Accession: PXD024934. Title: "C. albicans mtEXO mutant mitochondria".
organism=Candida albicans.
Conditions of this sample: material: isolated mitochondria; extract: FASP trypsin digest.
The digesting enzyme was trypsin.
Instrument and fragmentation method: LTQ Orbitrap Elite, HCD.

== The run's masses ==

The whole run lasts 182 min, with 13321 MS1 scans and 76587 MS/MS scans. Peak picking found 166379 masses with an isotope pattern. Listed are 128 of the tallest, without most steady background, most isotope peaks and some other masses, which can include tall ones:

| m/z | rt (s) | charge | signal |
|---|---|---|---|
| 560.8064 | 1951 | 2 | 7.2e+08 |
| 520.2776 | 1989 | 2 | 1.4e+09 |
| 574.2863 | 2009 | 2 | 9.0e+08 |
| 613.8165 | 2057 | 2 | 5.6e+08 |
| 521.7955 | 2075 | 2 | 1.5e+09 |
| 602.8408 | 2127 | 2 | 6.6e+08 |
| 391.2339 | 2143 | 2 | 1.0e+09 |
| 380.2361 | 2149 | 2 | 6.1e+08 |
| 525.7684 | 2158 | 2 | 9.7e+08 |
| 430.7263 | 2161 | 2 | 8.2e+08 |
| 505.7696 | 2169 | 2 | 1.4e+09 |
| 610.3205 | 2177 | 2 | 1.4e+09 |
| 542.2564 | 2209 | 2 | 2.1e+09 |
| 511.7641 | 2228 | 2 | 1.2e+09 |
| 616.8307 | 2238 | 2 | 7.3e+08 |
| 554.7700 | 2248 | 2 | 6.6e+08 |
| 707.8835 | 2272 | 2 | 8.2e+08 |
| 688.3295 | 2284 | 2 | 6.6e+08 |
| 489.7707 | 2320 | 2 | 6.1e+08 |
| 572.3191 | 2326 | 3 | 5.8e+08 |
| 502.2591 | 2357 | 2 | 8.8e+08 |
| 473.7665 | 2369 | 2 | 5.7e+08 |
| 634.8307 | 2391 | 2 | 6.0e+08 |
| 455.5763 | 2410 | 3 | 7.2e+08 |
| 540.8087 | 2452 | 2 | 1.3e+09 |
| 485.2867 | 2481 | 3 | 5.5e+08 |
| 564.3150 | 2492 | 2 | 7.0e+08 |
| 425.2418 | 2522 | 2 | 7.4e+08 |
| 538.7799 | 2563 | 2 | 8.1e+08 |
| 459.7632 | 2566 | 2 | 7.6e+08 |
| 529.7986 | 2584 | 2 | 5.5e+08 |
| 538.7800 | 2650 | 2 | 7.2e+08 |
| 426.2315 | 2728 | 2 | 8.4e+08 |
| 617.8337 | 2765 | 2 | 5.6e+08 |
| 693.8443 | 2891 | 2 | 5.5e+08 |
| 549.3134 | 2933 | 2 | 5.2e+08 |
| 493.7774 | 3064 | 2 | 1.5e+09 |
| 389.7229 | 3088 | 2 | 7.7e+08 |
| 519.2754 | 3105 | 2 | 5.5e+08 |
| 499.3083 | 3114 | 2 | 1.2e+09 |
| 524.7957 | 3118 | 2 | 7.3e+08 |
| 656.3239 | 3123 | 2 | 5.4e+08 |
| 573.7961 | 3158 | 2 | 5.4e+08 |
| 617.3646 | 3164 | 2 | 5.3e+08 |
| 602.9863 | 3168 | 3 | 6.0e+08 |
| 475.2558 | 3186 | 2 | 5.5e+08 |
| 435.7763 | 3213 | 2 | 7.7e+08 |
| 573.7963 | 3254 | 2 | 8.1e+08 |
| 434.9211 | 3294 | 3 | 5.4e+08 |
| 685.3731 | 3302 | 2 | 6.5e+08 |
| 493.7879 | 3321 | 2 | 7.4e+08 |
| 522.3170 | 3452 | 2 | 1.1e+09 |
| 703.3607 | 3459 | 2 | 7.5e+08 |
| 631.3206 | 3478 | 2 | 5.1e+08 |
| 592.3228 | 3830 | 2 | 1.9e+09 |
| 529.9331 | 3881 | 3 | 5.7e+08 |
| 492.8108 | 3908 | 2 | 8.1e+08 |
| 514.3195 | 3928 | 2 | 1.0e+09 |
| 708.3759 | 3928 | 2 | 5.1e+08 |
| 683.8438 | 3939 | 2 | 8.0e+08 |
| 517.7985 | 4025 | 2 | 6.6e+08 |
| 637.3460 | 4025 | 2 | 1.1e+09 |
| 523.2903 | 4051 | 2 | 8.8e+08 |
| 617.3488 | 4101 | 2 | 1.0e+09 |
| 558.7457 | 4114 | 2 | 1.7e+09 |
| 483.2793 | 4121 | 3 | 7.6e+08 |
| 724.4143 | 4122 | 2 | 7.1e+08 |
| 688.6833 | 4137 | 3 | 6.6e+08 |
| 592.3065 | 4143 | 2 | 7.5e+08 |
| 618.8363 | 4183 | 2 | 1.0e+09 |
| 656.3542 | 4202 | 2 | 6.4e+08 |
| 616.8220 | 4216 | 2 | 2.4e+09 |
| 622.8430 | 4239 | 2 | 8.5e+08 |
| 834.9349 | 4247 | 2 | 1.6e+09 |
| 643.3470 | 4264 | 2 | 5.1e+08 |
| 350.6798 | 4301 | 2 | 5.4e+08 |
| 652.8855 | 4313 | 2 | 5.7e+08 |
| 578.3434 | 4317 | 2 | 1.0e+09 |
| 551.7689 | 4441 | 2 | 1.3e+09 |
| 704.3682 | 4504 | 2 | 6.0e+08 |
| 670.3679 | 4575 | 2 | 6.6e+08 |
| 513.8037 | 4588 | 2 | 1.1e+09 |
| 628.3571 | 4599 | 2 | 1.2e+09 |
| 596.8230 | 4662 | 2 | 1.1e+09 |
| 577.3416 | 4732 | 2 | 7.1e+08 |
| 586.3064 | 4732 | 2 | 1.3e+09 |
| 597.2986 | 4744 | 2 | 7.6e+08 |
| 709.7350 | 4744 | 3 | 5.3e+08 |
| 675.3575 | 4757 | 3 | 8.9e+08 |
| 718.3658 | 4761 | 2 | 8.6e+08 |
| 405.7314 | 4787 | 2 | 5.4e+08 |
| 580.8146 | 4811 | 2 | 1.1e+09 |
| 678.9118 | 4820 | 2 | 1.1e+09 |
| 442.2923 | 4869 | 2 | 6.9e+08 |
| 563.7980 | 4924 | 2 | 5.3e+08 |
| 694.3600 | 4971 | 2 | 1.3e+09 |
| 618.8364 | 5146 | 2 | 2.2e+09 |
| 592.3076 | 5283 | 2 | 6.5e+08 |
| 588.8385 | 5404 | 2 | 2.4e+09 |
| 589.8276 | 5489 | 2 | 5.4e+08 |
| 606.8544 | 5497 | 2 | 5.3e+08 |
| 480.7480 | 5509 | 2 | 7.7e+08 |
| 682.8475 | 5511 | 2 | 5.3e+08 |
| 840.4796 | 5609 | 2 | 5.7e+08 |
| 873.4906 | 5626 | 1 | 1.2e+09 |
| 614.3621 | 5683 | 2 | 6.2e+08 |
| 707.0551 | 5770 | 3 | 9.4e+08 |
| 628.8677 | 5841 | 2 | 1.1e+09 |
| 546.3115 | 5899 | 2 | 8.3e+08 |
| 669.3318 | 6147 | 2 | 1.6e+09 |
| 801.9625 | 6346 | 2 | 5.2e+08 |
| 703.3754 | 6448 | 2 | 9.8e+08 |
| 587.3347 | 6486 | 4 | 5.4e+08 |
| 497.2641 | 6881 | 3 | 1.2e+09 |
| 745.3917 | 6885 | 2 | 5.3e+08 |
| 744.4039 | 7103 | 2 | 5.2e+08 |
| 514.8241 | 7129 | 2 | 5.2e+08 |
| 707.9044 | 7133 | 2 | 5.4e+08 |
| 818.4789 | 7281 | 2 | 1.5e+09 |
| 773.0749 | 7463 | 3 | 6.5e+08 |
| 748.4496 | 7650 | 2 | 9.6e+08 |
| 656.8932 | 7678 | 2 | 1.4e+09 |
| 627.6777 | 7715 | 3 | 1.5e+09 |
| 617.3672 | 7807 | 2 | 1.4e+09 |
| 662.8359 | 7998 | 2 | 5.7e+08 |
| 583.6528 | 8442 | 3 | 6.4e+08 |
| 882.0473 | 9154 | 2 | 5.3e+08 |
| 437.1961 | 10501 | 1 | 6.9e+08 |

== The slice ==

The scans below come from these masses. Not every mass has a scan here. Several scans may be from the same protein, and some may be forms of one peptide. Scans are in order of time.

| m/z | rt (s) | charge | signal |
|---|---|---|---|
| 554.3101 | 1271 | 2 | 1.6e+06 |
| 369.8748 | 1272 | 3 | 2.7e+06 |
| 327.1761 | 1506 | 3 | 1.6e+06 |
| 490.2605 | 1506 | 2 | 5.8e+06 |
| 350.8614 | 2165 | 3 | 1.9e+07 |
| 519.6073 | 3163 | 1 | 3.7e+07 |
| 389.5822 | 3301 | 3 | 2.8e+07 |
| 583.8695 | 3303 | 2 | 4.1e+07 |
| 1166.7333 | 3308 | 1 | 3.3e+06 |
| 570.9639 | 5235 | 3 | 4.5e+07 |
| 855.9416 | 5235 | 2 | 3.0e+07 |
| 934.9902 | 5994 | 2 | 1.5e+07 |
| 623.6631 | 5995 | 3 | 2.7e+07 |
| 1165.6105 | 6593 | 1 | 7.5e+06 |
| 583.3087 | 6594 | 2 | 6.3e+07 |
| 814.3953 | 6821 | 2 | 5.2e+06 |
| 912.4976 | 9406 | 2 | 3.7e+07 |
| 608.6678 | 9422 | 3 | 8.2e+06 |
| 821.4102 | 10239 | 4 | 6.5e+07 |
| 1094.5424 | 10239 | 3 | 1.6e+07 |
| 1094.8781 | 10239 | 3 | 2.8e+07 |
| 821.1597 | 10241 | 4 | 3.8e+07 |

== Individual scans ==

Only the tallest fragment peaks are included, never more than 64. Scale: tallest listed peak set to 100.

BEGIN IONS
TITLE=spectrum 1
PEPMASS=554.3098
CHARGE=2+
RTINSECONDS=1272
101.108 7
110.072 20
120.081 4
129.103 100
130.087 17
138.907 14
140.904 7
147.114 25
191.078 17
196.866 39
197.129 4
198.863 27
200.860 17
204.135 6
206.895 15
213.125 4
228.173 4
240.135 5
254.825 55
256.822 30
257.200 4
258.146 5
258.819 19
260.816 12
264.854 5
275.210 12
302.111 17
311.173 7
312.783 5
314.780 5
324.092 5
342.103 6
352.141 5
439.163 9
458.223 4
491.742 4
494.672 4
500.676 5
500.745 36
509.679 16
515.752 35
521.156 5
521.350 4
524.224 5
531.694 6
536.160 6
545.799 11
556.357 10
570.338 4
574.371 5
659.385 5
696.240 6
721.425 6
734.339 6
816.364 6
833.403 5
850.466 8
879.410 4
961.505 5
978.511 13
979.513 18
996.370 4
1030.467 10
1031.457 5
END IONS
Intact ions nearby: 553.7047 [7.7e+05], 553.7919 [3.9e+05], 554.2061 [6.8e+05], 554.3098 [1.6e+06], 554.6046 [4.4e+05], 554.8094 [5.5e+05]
Sequence: KEEAEFVKK (confidence 99%)
Source protein: Obg-like ATPase 1 (YBN5, A0A1D8PDE8)
Identified fragments:
  101.108 a1
  120.081 imm. F
  129.103 y1-18
  130.087 y1-17
  147.114 y1
  240.135 b2-18
  257.200 y2-18
  258.146 b2
  275.210 y2
  458.223 b4
  521.350 y4
  545.799 parent-17^2
  721.425 y6
  734.339 b6
  833.403 b7
  850.466 y7
  961.505 b8
  979.513 y8

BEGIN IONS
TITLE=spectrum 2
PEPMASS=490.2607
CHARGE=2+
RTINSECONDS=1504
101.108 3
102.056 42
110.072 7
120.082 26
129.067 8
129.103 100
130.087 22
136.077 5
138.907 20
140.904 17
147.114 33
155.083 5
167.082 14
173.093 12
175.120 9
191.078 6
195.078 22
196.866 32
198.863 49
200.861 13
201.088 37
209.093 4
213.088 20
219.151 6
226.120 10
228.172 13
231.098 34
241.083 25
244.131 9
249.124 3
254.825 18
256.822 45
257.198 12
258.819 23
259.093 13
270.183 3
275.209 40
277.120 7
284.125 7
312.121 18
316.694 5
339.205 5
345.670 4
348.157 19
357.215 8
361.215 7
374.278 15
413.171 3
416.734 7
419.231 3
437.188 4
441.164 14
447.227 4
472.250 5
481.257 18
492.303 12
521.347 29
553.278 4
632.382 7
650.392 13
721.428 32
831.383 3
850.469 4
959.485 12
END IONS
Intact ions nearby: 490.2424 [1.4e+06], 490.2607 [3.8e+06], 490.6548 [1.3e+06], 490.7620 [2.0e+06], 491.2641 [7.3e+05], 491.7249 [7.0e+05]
Relative to scan 1, this peptide measures about 128.10 Da lighter. Shared peaks include that scan's y1, y2, y4, y6 and y7.
Sequence: EEAEFVKK (confidence 99%)
Source protein: Obg-like ATPase 1 (YBN5, A0A1D8PDE8)
Identified fragments:
  101.108 imm. K
  102.056 a1
  120.082 imm. F
  129.103 y1-18
  130.087 y1-17
  147.114 y1
  231.098 a2
  241.083 b2-18
  257.198 y2-18
  259.093 b2
  275.209 y2
  312.121 b3-18
  316.694 y5-18^2
  348.157 internal AEF
  361.215 y6^2
  374.278 y3
  416.734 y7-18^2
  441.164 b4-18
  447.227 internal AEFV
  481.257 parent-18^2
  521.347 y4
  632.382 y5-18
  650.392 y5
  721.428 y6
  850.469 y7

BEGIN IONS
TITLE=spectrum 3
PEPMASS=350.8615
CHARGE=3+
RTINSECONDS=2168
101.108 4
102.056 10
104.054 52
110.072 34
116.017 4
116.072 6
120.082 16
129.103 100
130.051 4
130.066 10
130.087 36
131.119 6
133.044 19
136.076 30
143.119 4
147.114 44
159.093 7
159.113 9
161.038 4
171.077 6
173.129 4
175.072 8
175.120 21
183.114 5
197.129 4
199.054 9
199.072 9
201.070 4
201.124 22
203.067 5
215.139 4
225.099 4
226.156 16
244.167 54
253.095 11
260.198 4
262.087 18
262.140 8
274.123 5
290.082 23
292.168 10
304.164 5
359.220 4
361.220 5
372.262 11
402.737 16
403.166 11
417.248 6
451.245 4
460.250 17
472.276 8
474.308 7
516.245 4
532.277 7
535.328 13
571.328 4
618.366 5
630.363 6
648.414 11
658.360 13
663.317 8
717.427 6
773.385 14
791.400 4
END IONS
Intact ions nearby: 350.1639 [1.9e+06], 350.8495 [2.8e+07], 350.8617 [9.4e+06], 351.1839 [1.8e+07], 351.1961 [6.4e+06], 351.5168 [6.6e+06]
Sequence: LC[+57.0215]ELYKPK (confidence 99%)
Source protein: Obg-like ATPase 1 (YBN5, A0A1D8PDE8)
Identified fragments:
  101.108 imm. K
  102.056 imm. E
  129.103 y1-18
  130.087 y1-17
  133.044 imm. C(cam)
  136.076 imm. Y
  147.114 y1
  226.156 y2-18
  244.167 y2
  274.123 b2
  372.262 y3
  403.166 b3
  516.245 b4
  535.328 y4
  648.414 y5

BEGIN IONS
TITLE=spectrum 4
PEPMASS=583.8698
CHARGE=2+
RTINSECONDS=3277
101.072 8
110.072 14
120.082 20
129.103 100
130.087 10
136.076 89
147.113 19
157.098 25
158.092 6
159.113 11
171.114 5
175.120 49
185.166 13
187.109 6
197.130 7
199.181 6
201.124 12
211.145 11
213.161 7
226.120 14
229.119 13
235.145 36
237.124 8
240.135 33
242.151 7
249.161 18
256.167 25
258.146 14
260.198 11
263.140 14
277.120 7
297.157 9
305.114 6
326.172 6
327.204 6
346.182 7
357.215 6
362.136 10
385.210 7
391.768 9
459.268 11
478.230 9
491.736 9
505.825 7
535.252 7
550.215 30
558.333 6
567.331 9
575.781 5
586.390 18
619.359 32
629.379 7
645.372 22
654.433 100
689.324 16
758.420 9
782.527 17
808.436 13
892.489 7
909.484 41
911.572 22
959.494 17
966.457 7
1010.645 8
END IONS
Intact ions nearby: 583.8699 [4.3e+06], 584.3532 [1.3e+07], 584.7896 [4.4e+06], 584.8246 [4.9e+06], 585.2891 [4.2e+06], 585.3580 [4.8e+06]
Sequence: GVVEKPVLLGR (confidence 99%)
Source protein: Obg-like ATPase 1 (YBN5, A0A1D8PDE8)
Identified fragments:
  129.103 a2
  157.098 b2
  158.092 y1-17
  175.120 y1
  256.167 b3
  357.215 a4
  385.210 b4
  391.768 y7^2
  505.825 y9^2
  654.433 y6
  782.527 y7
  911.572 y8
  1010.645 y9

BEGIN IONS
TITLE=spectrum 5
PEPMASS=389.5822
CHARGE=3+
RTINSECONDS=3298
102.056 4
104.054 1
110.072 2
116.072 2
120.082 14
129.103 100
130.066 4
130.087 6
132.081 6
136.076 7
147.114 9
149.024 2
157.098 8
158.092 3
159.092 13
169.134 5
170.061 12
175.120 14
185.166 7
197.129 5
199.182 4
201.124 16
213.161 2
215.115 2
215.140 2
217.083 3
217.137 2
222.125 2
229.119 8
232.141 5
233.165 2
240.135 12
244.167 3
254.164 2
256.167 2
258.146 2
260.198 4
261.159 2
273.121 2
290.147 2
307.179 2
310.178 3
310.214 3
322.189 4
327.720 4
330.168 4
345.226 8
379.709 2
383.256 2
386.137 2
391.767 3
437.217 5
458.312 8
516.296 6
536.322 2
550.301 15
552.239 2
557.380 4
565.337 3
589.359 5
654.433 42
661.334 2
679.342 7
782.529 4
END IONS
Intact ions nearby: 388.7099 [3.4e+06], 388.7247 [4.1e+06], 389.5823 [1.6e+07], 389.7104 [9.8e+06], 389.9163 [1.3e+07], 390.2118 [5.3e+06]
The same neutral mass as scan 4, in a different charge state and at about the same time. The peaks in common include that scan's b2, b3, y1, y6, y7 and y7^2.
Sequence: GVVEKPVLLGR (confidence 99%)
Source protein: Obg-like ATPase 1 (YBN5, A0A1D8PDE8)
Identified fragments:
  102.056 imm. E
  129.103 a2
  157.098 b2
  158.092 y1-17
  169.134 internal PV-28
  175.120 y1
  185.166 internal VL-28
  197.129 internal PV
  201.124 internal VE-28
  213.161 internal VL
  215.115 y2-17
  229.119 internal VE
  232.141 y2
  240.135 internal EK-18
  256.167 b3
  258.146 internal EK
  310.214 internal PVL
  327.720 y6^2
  345.226 y3
  383.256 y7-17^2
  391.767 y7^2
  458.312 y4
  557.380 y5
  654.433 y6
  782.529 y7

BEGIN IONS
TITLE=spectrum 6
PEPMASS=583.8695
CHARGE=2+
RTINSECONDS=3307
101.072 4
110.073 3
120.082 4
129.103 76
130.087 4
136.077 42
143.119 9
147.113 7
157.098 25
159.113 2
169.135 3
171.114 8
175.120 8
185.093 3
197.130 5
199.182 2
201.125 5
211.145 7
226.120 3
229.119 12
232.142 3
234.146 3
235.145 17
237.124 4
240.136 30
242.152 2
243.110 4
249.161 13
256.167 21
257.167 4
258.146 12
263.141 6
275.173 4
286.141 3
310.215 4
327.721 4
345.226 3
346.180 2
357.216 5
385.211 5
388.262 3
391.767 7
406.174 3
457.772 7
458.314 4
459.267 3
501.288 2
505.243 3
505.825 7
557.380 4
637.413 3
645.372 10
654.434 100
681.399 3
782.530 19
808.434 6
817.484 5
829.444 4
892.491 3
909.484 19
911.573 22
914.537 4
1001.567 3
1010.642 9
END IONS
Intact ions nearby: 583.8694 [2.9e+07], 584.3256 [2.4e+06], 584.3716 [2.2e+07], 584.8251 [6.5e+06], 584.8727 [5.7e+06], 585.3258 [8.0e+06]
The same neutral mass as scan 5, at another charge and at about the same time. Shared peaks include scan 5's y2, y3, y4, y5, y6, y6^2, y7 and y7^2.
Sequence: GVVEKPVLLGR (confidence 99%)
Source protein: Obg-like ATPase 1 (YBN5, A0A1D8PDE8)
Identified fragments:
  129.103 a2
  143.119 internal LG-28
  157.098 b2
  169.135 internal PV-28
  171.114 internal LG
  175.120 y1
  197.130 internal PV
  201.125 internal VE-28
  229.119 internal VE
  232.142 y2
  240.136 internal EK-18
  256.167 b3
  258.146 internal EK
  310.215 internal PVL
  327.721 y6^2
  345.226 y3
  357.216 a4
  385.211 b4
  391.767 y7^2
  458.314 y4
  505.825 y9^2
  557.380 y5
  637.413 y6-17
  654.434 y6
  782.530 y7
  911.573 y8
  1010.642 y9

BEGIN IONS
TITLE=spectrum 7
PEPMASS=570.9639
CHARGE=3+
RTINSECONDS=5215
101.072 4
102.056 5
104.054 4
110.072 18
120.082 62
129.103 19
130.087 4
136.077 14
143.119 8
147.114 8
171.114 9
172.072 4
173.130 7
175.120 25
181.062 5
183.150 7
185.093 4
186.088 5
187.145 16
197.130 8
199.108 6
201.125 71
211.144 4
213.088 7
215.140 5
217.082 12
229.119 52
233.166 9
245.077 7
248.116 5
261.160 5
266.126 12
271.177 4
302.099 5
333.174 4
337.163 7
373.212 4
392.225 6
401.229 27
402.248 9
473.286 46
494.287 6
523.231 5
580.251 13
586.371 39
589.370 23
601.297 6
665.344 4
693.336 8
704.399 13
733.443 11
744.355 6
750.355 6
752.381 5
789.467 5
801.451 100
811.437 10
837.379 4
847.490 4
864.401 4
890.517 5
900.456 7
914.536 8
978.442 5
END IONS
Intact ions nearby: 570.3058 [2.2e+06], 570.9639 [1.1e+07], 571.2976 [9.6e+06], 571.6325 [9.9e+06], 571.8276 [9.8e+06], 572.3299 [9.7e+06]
Sequence: GAHAGEGLGNNFLANIR (confidence 99%)
Source protein: Obg-like ATPase 1 (YBN5, A0A1D8PDE8)
Identified fragments:
  101.072 a2
  102.056 imm. E
  110.072 imm. H
  120.082 imm. F
  175.120 y1
  248.116 b3-18
  266.126 b3
  271.177 y2-17
  337.163 b4
  402.248 y3
  473.286 y4
  523.231 b6
  580.251 b7
  586.371 y5
  665.344 a8
  693.336 b8
  733.443 y6
  750.355 b9
  847.490 y7
  864.401 b10
  978.442 b11

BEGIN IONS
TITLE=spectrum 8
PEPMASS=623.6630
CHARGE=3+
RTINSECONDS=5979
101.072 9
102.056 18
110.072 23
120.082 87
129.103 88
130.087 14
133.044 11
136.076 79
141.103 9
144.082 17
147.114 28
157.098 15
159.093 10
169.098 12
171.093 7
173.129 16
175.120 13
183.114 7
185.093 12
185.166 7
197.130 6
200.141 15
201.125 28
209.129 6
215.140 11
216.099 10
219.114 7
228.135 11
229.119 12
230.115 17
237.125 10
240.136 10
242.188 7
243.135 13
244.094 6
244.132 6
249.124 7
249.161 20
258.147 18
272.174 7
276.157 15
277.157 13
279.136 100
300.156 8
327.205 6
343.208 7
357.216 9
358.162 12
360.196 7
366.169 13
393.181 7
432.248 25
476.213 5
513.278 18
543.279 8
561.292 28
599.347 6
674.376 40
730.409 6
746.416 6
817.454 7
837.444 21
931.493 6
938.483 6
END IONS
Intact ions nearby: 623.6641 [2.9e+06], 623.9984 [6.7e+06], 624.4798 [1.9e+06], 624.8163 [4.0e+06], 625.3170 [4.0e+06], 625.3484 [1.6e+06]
Sequence: LKDIEFANTYLEGVEK (confidence 99%)
Source protein: Obg-like ATPase 1 (YBN5, A0A1D8PDE8)
Identified fragments:
  102.056 imm. E
  120.082 imm. F
  129.103 y1-18
  130.087 y1-17
  136.076 imm. Y
  147.114 y1
  242.188 b2
  258.147 y2-18
  276.157 y2
  300.156 internal LEG
  357.216 b3
  358.162 internal DIE
  432.248 y4
  543.279 y5-18
  561.292 y5
  599.347 b5
  674.376 y6
  746.416 b6
  817.454 b7
  837.444 y7
  931.493 b8
  938.483 y8

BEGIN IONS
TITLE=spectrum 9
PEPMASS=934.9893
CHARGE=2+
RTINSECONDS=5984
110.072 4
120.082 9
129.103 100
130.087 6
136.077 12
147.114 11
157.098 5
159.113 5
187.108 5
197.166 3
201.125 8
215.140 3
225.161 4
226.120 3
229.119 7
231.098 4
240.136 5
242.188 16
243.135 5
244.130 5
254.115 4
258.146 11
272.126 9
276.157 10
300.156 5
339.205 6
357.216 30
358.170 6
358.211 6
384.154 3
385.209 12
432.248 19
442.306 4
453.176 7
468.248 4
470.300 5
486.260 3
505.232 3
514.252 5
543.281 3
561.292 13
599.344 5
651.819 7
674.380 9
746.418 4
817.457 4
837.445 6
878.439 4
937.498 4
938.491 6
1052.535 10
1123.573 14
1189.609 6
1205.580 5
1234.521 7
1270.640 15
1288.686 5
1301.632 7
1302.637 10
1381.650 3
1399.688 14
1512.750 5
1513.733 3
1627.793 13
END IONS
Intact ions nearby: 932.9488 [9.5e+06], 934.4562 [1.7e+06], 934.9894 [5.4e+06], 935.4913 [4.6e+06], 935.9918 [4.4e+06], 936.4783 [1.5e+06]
The same neutral mass as scan 8, at another charge and at about the same time. The peaks in common include scan 8's b7, y1, y2, y4, y5, y6, y7 and y8.
Sequence: LKDIEFANTYLEGVEK (confidence 99%)
Source protein: Obg-like ATPase 1 (YBN5, A0A1D8PDE8)
Identified fragments:
  120.082 imm. F
  129.103 y1-18
  130.087 y1-17
  136.077 imm. Y
  147.114 y1
  157.098 internal GV
  201.125 internal DI-28
  215.140 internal IE-28
  225.161 b2-17
  229.119 internal DI
  242.188 b2
  243.135 internal IE
  244.130 internal KD
  258.146 y2-18
  276.157 y2
  300.156 internal LEG
  339.205 b3-18
  357.216 b3
  432.248 y4
  442.306 a4
  470.300 b4
  486.260 internal KDIE
  505.232 internal DIEF
  543.281 y5-18
  561.292 y5
  599.344 b5
  674.380 y6
  746.418 b6
  817.457 b7
  837.445 y7
  878.439 y15^2
  938.491 y8
  1052.535 y9
  1123.573 y10
  1270.640 y11
  1399.688 y12
  1627.793 y14

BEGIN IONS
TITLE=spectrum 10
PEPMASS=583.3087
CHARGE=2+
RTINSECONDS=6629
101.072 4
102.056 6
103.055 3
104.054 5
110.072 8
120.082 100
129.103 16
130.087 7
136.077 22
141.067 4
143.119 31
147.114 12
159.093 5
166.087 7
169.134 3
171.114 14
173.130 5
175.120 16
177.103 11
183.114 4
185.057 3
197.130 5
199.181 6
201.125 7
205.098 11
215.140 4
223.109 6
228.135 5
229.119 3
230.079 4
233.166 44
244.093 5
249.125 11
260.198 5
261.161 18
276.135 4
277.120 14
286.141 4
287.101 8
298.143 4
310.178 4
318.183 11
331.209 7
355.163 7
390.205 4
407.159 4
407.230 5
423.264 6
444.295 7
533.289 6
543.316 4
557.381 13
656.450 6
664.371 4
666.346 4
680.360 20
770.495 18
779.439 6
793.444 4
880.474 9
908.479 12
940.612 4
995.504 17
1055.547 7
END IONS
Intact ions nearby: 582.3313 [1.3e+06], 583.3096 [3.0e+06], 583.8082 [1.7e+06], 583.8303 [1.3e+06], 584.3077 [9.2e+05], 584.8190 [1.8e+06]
Sequence: AVDSIFQMVR (confidence 99%)
Source protein: Obg-like ATPase 1 (YBN5, A0A1D8PDE8)
Identified fragments:
  101.072 imm. Q
  104.054 imm. M
  120.082 imm. F
  143.119 a2
  171.114 b2
  175.120 y1
  286.141 b3
  355.163 b4-18
  533.289 y4
  680.360 y5
  793.444 y6
  880.474 y7
  995.504 y8

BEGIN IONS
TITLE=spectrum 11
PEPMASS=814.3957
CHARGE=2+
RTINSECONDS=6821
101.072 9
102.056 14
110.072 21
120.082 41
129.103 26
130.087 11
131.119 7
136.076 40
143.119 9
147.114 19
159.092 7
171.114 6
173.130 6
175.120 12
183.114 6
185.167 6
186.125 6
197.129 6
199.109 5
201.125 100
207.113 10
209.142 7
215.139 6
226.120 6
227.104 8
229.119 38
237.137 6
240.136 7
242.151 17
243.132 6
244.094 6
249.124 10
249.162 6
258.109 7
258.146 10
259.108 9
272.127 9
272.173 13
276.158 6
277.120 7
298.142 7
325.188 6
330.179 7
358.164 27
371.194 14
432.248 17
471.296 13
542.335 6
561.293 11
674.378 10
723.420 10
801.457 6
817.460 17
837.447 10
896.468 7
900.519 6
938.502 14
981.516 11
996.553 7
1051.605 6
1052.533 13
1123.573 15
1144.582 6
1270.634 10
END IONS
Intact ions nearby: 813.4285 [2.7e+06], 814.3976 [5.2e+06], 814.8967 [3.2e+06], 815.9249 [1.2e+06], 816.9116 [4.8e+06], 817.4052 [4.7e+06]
Relative to scan 9, the neutral mass is about 241.19 Da lighter. The peaks in common include that scan's y2, y4, y5, y6, y7, y9, y10 and y11. Moved by the same mass: that scan's b4 to 229.119 (b2 here), b5 to 358.164 (b3 here).
Sequence: DIEFANTYLEGVEK (confidence 90%)
Source protein: Obg-like ATPase 1 (YBN5, A0A1D8PDE8)
Identified fragments:
  102.056 imm. E
  120.082 imm. F
  129.103 y1-18
  130.087 y1-17
  136.076 imm. Y
  147.114 y1
  201.125 a2
  229.119 b2
  249.124 internal EF-28
  258.146 y2-18
  259.108 internal EF-18
  276.158 y2
  277.120 internal EF
  358.164 b3
  432.248 y4
  561.293 y5
  674.378 y6
  837.447 y7
  1052.533 y9
  1123.573 y10
  1270.634 y11

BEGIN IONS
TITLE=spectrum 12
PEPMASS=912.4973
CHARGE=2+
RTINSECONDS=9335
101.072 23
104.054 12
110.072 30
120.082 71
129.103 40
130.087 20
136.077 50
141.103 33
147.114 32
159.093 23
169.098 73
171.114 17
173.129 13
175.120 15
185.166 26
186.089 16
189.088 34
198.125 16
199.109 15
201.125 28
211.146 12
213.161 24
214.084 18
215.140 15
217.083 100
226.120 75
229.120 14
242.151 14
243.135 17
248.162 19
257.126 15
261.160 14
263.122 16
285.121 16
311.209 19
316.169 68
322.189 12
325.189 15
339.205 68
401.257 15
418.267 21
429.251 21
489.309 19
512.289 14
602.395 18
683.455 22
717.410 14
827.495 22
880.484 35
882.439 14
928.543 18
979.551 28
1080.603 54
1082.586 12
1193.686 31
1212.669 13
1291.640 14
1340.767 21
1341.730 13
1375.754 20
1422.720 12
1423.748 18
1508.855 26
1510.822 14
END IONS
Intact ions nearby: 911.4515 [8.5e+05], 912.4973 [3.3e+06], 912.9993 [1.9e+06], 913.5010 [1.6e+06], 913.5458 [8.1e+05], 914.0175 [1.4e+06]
Sequence: SEVPAFLTVYDIAGLTK (confidence 99%)
Source protein: Obg-like ATPase 1 (YBN5, A0A1D8PDE8)
Identified fragments:
  120.082 imm. F
  129.103 y1-18
  130.087 y1-17
  136.077 imm. Y
  147.114 y1
  189.088 a2
  217.083 b2
  242.151 internal IAG
  248.162 y2
  316.169 internal PAF
  418.267 y4
  429.251 internal PAFL
  489.309 y5
  602.395 y6
  717.410 y7
  880.484 y8
  979.551 y9
  1080.603 y10
  1193.686 y11
  1340.767 y12
  1508.855 y14

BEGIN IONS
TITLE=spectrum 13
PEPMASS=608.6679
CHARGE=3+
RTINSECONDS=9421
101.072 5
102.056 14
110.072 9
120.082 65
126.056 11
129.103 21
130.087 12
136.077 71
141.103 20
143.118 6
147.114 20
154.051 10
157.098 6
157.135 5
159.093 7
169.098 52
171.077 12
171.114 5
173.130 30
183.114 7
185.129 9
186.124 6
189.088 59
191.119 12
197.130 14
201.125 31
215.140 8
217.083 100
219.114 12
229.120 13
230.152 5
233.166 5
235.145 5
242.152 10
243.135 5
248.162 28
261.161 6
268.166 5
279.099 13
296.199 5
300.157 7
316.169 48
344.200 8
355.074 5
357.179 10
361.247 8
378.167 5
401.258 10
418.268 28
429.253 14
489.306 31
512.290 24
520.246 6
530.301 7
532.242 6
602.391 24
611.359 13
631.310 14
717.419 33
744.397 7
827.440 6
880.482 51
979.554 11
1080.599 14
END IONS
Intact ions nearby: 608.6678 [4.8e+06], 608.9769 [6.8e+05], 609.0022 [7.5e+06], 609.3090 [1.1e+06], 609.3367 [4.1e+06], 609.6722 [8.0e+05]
Same neutral mass as scan 12, at another charge. Shared peaks include scan 12's y2, y4, y5, y6, y7, y8, y9 and y10.
Sequence: SEVPAFLTVYDIAGLTK (confidence 99%)
Source protein: Obg-like ATPase 1 (YBN5, A0A1D8PDE8)
Identified fragments:
  102.056 imm. E
  120.082 imm. F
  129.103 y1-18
  130.087 y1-17
  136.077 imm. Y
  141.103 internal PA-28
  143.118 internal GL-28
  147.114 y1
  157.135 internal IA-28
  169.098 internal PA
  171.114 internal GL
  185.129 internal IA
  189.088 a2
  191.119 internal AF-28
  197.130 internal VP
  201.125 y4-17^2
  215.140 internal LT
  217.083 b2
  219.114 internal AF
  229.120 internal EV
  230.152 y2-18
  233.166 internal FL-28
  242.152 internal IAG
  248.162 y2
  261.161 internal FL
  268.166 internal VPA
  279.099 internal YD
  300.157 internal DIA
  316.169 internal PAF
  357.179 internal DIAG
  361.247 y3
  378.167 internal VYD
  418.268 y4
  429.253 internal PAFL
  489.306 y5
  530.301 internal PAFLT
  602.391 y6
  631.310 b6
  717.419 y7
  744.397 b7
  827.440 b8-18
  880.482 y8
  979.554 y9
  1080.599 y10

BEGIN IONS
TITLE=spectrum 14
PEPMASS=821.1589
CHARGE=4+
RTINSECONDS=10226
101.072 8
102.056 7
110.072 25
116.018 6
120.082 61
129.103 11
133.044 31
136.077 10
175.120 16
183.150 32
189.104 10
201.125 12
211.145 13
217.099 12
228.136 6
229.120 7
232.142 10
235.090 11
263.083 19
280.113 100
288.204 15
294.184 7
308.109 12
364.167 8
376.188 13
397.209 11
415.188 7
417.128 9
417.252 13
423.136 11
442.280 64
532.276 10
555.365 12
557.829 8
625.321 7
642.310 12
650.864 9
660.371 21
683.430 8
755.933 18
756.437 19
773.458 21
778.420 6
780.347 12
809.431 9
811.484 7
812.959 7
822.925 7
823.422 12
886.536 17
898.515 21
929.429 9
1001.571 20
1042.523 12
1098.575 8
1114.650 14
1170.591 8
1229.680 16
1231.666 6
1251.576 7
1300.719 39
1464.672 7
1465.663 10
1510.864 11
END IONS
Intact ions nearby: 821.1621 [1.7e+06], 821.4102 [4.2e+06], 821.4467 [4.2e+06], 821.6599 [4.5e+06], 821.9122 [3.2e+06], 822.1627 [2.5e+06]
Sequence: C[+57.0215]FDDADIIHINDEVNPIADLDIIKDELR (confidence 99%)
Source protein: Obg-like ATPase 1 (YBN5, A0A1D8PDE8)
Identified fragments:
  102.056 imm. E
  110.072 imm. H
  120.082 imm. F
  133.044 a1
  175.120 y1
  183.150 internal PI-28
  201.125 internal DI-28
  211.145 internal PI
  228.136 internal IN
  229.120 internal DI
  280.113 a2
  288.204 y2
  308.109 b2
  397.209 internal PIAD
  415.188 internal DADI
  417.128 internal DDAD
  417.252 y3
  423.136 b3
  532.276 y4
  557.829 y9^2
  625.321 internal PIADLD
  650.864 y11^2
  660.371 y5
  755.933 y13^2
  756.437 y6-17
  773.458 y6
  812.959 y14^2
  886.536 y7
  1001.571 y8
  1114.650 y9
  1229.680 y10
  1300.719 y11
  1510.864 y13
Another precursor seems to contribute: FSFLSNIPTLSQDISQQIPIGR/3 at m/z 821.11, with y2 232.142, y4 442.280, y5 555.365, y7 811.484, y8 898.515

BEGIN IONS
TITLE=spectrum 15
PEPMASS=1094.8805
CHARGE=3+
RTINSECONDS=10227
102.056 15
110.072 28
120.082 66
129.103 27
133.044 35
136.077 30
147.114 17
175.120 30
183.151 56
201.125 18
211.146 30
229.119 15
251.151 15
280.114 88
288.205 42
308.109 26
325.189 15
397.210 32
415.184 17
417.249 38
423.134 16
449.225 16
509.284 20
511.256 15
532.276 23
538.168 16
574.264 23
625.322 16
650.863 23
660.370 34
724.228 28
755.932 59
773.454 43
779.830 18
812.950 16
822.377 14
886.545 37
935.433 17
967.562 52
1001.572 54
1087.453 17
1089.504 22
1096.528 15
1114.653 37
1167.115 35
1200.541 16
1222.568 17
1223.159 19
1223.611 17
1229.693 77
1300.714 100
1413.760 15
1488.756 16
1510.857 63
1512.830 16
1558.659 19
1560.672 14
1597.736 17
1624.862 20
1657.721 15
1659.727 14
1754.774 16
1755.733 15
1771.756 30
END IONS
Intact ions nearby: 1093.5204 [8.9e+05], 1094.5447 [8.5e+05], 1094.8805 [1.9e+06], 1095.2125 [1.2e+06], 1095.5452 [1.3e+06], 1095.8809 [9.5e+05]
Sequence: C[+57.0215]FDDADIIHINDEVNPIADLDIIKDELR at M+1 (confidence 99%)
Source protein: Obg-like ATPase 1 (YBN5, A0A1D8PDE8)
Identified fragments:
  102.056 imm. E
  110.072 imm. H
  120.082 imm. F
  133.044 a1
  175.120 y1
  183.151 internal PI-28
  201.125 internal DI-28
  211.146 internal PI
  229.119 internal DI
  251.151 internal IH
  280.114 a2
  288.205 y2
  308.109 b2
  325.189 internal NPI
  397.210 internal PIAD
  415.184 internal DADI
  417.249 y3
  423.134 b3
  532.276 y4
  538.168 b4
  625.322 internal PIADLD
  650.863 y11^2
  660.370 y5
  724.228 b6
  755.932 y13^2
  773.454 y6
  779.830 b13^2
  812.950 y14^2
  886.545 y7
  1001.572 y8
  1087.453 b9
  1114.653 y9
  1200.541 b10
  1223.159 y21^2
  1229.693 y10
  1300.714 y11
  1510.857 y13
  1558.659 b13
  1657.721 b14
  1771.756 b15

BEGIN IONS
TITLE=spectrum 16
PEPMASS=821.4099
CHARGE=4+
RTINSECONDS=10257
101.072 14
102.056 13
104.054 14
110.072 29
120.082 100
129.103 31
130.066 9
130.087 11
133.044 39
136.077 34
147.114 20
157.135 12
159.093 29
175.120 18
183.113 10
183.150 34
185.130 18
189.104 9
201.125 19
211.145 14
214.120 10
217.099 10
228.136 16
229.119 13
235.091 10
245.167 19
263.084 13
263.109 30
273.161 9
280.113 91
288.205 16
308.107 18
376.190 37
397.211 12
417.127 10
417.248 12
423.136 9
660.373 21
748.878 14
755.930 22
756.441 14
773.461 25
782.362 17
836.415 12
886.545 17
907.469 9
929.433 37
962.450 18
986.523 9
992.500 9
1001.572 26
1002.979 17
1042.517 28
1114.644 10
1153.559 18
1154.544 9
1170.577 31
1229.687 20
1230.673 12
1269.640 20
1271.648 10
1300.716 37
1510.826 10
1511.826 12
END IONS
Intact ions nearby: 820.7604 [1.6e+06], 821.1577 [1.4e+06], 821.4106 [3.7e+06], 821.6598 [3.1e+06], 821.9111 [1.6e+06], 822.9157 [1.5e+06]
Sequence: C[+57.0215]FDDADIIHINDEVNPIADLDIIKDELR at M+1 (confidence 85%); or other (confidence 15%)
Source protein: Obg-like ATPase 1 (YBN5, A0A1D8PDE8)
Identified fragments:
  102.056 imm. E
  110.072 imm. H
  120.082 imm. F
  133.044 a1
  157.135 internal IA-28
  175.120 y1
  183.150 internal PI-28
  185.130 internal IA
  201.125 internal DI-28
  211.145 internal PI
  214.120 internal VN
  228.136 internal IN
  229.119 internal DI
  280.113 a2
  288.205 y2
  308.107 b2
  397.211 internal PIAD
  417.127 internal DDAD
  417.248 y3
  423.136 b3
  660.373 y5
  755.930 y13^2
  756.441 y6-17
  773.461 y6
  886.545 y7
  1001.572 y8
  1114.644 y9
  1229.687 y10
  1300.716 y11

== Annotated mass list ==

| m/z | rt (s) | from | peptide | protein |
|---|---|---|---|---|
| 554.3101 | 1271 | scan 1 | KEEAEFVKK | YBN5 |
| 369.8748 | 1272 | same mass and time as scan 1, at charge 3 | KEEAEFVKK | YBN5 |
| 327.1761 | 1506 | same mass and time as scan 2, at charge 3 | EEAEFVKK | YBN5 |
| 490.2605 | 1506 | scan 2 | EEAEFVKK | YBN5 |
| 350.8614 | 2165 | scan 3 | LC[+57.0215]ELYKPK | YBN5 |
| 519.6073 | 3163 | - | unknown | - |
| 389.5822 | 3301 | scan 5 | GVVEKPVLLGR | YBN5 |
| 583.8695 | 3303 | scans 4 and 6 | GVVEKPVLLGR | YBN5 |
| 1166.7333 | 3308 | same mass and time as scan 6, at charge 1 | GVVEKPVLLGR | YBN5 |
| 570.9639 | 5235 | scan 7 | GAHAGEGLGNNFLANIR | YBN5 |
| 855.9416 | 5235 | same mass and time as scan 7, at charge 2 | GAHAGEGLGNNFLANIR | YBN5 |
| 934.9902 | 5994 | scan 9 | LKDIEFANTYLEGVEK | YBN5 |
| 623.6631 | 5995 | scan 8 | LKDIEFANTYLEGVEK | YBN5 |
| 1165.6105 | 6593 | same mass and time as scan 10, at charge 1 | AVDSIFQMVR | YBN5 |
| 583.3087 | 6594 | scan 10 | AVDSIFQMVR | YBN5 |
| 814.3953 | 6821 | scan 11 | DIEFANTYLEGVEK | YBN5 |
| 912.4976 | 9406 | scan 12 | SEVPAFLTVYDIAGLTK | YBN5 |
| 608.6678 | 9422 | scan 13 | SEVPAFLTVYDIAGLTK | YBN5 |
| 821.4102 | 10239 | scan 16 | C[+57.0215]FDDADIIHINDEVNPIADLDIIKDELR at M+1 | YBN5 |
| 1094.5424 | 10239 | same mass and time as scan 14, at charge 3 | C[+57.0215]FDDADIIHINDEVNPIADLDIIKDELR | YBN5 |
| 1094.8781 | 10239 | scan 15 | C[+57.0215]FDDADIIHINDEVNPIADLDIIKDELR at M+1 | YBN5 |
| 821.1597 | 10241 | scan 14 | C[+57.0215]FDDADIIHINDEVNPIADLDIIKDELR | YBN5 |

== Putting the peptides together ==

- Scans 1, 2, 3, 4, 5, 6, 7, 8, 9, 10, 11, 12, 13, 14, 15 and 16: 10 peptides of Obg-like ATPase 1 (YBN5, A0A1D8PDE8). These scans cover residues 7-17, 74-169 and 184-192 of its 396 residues.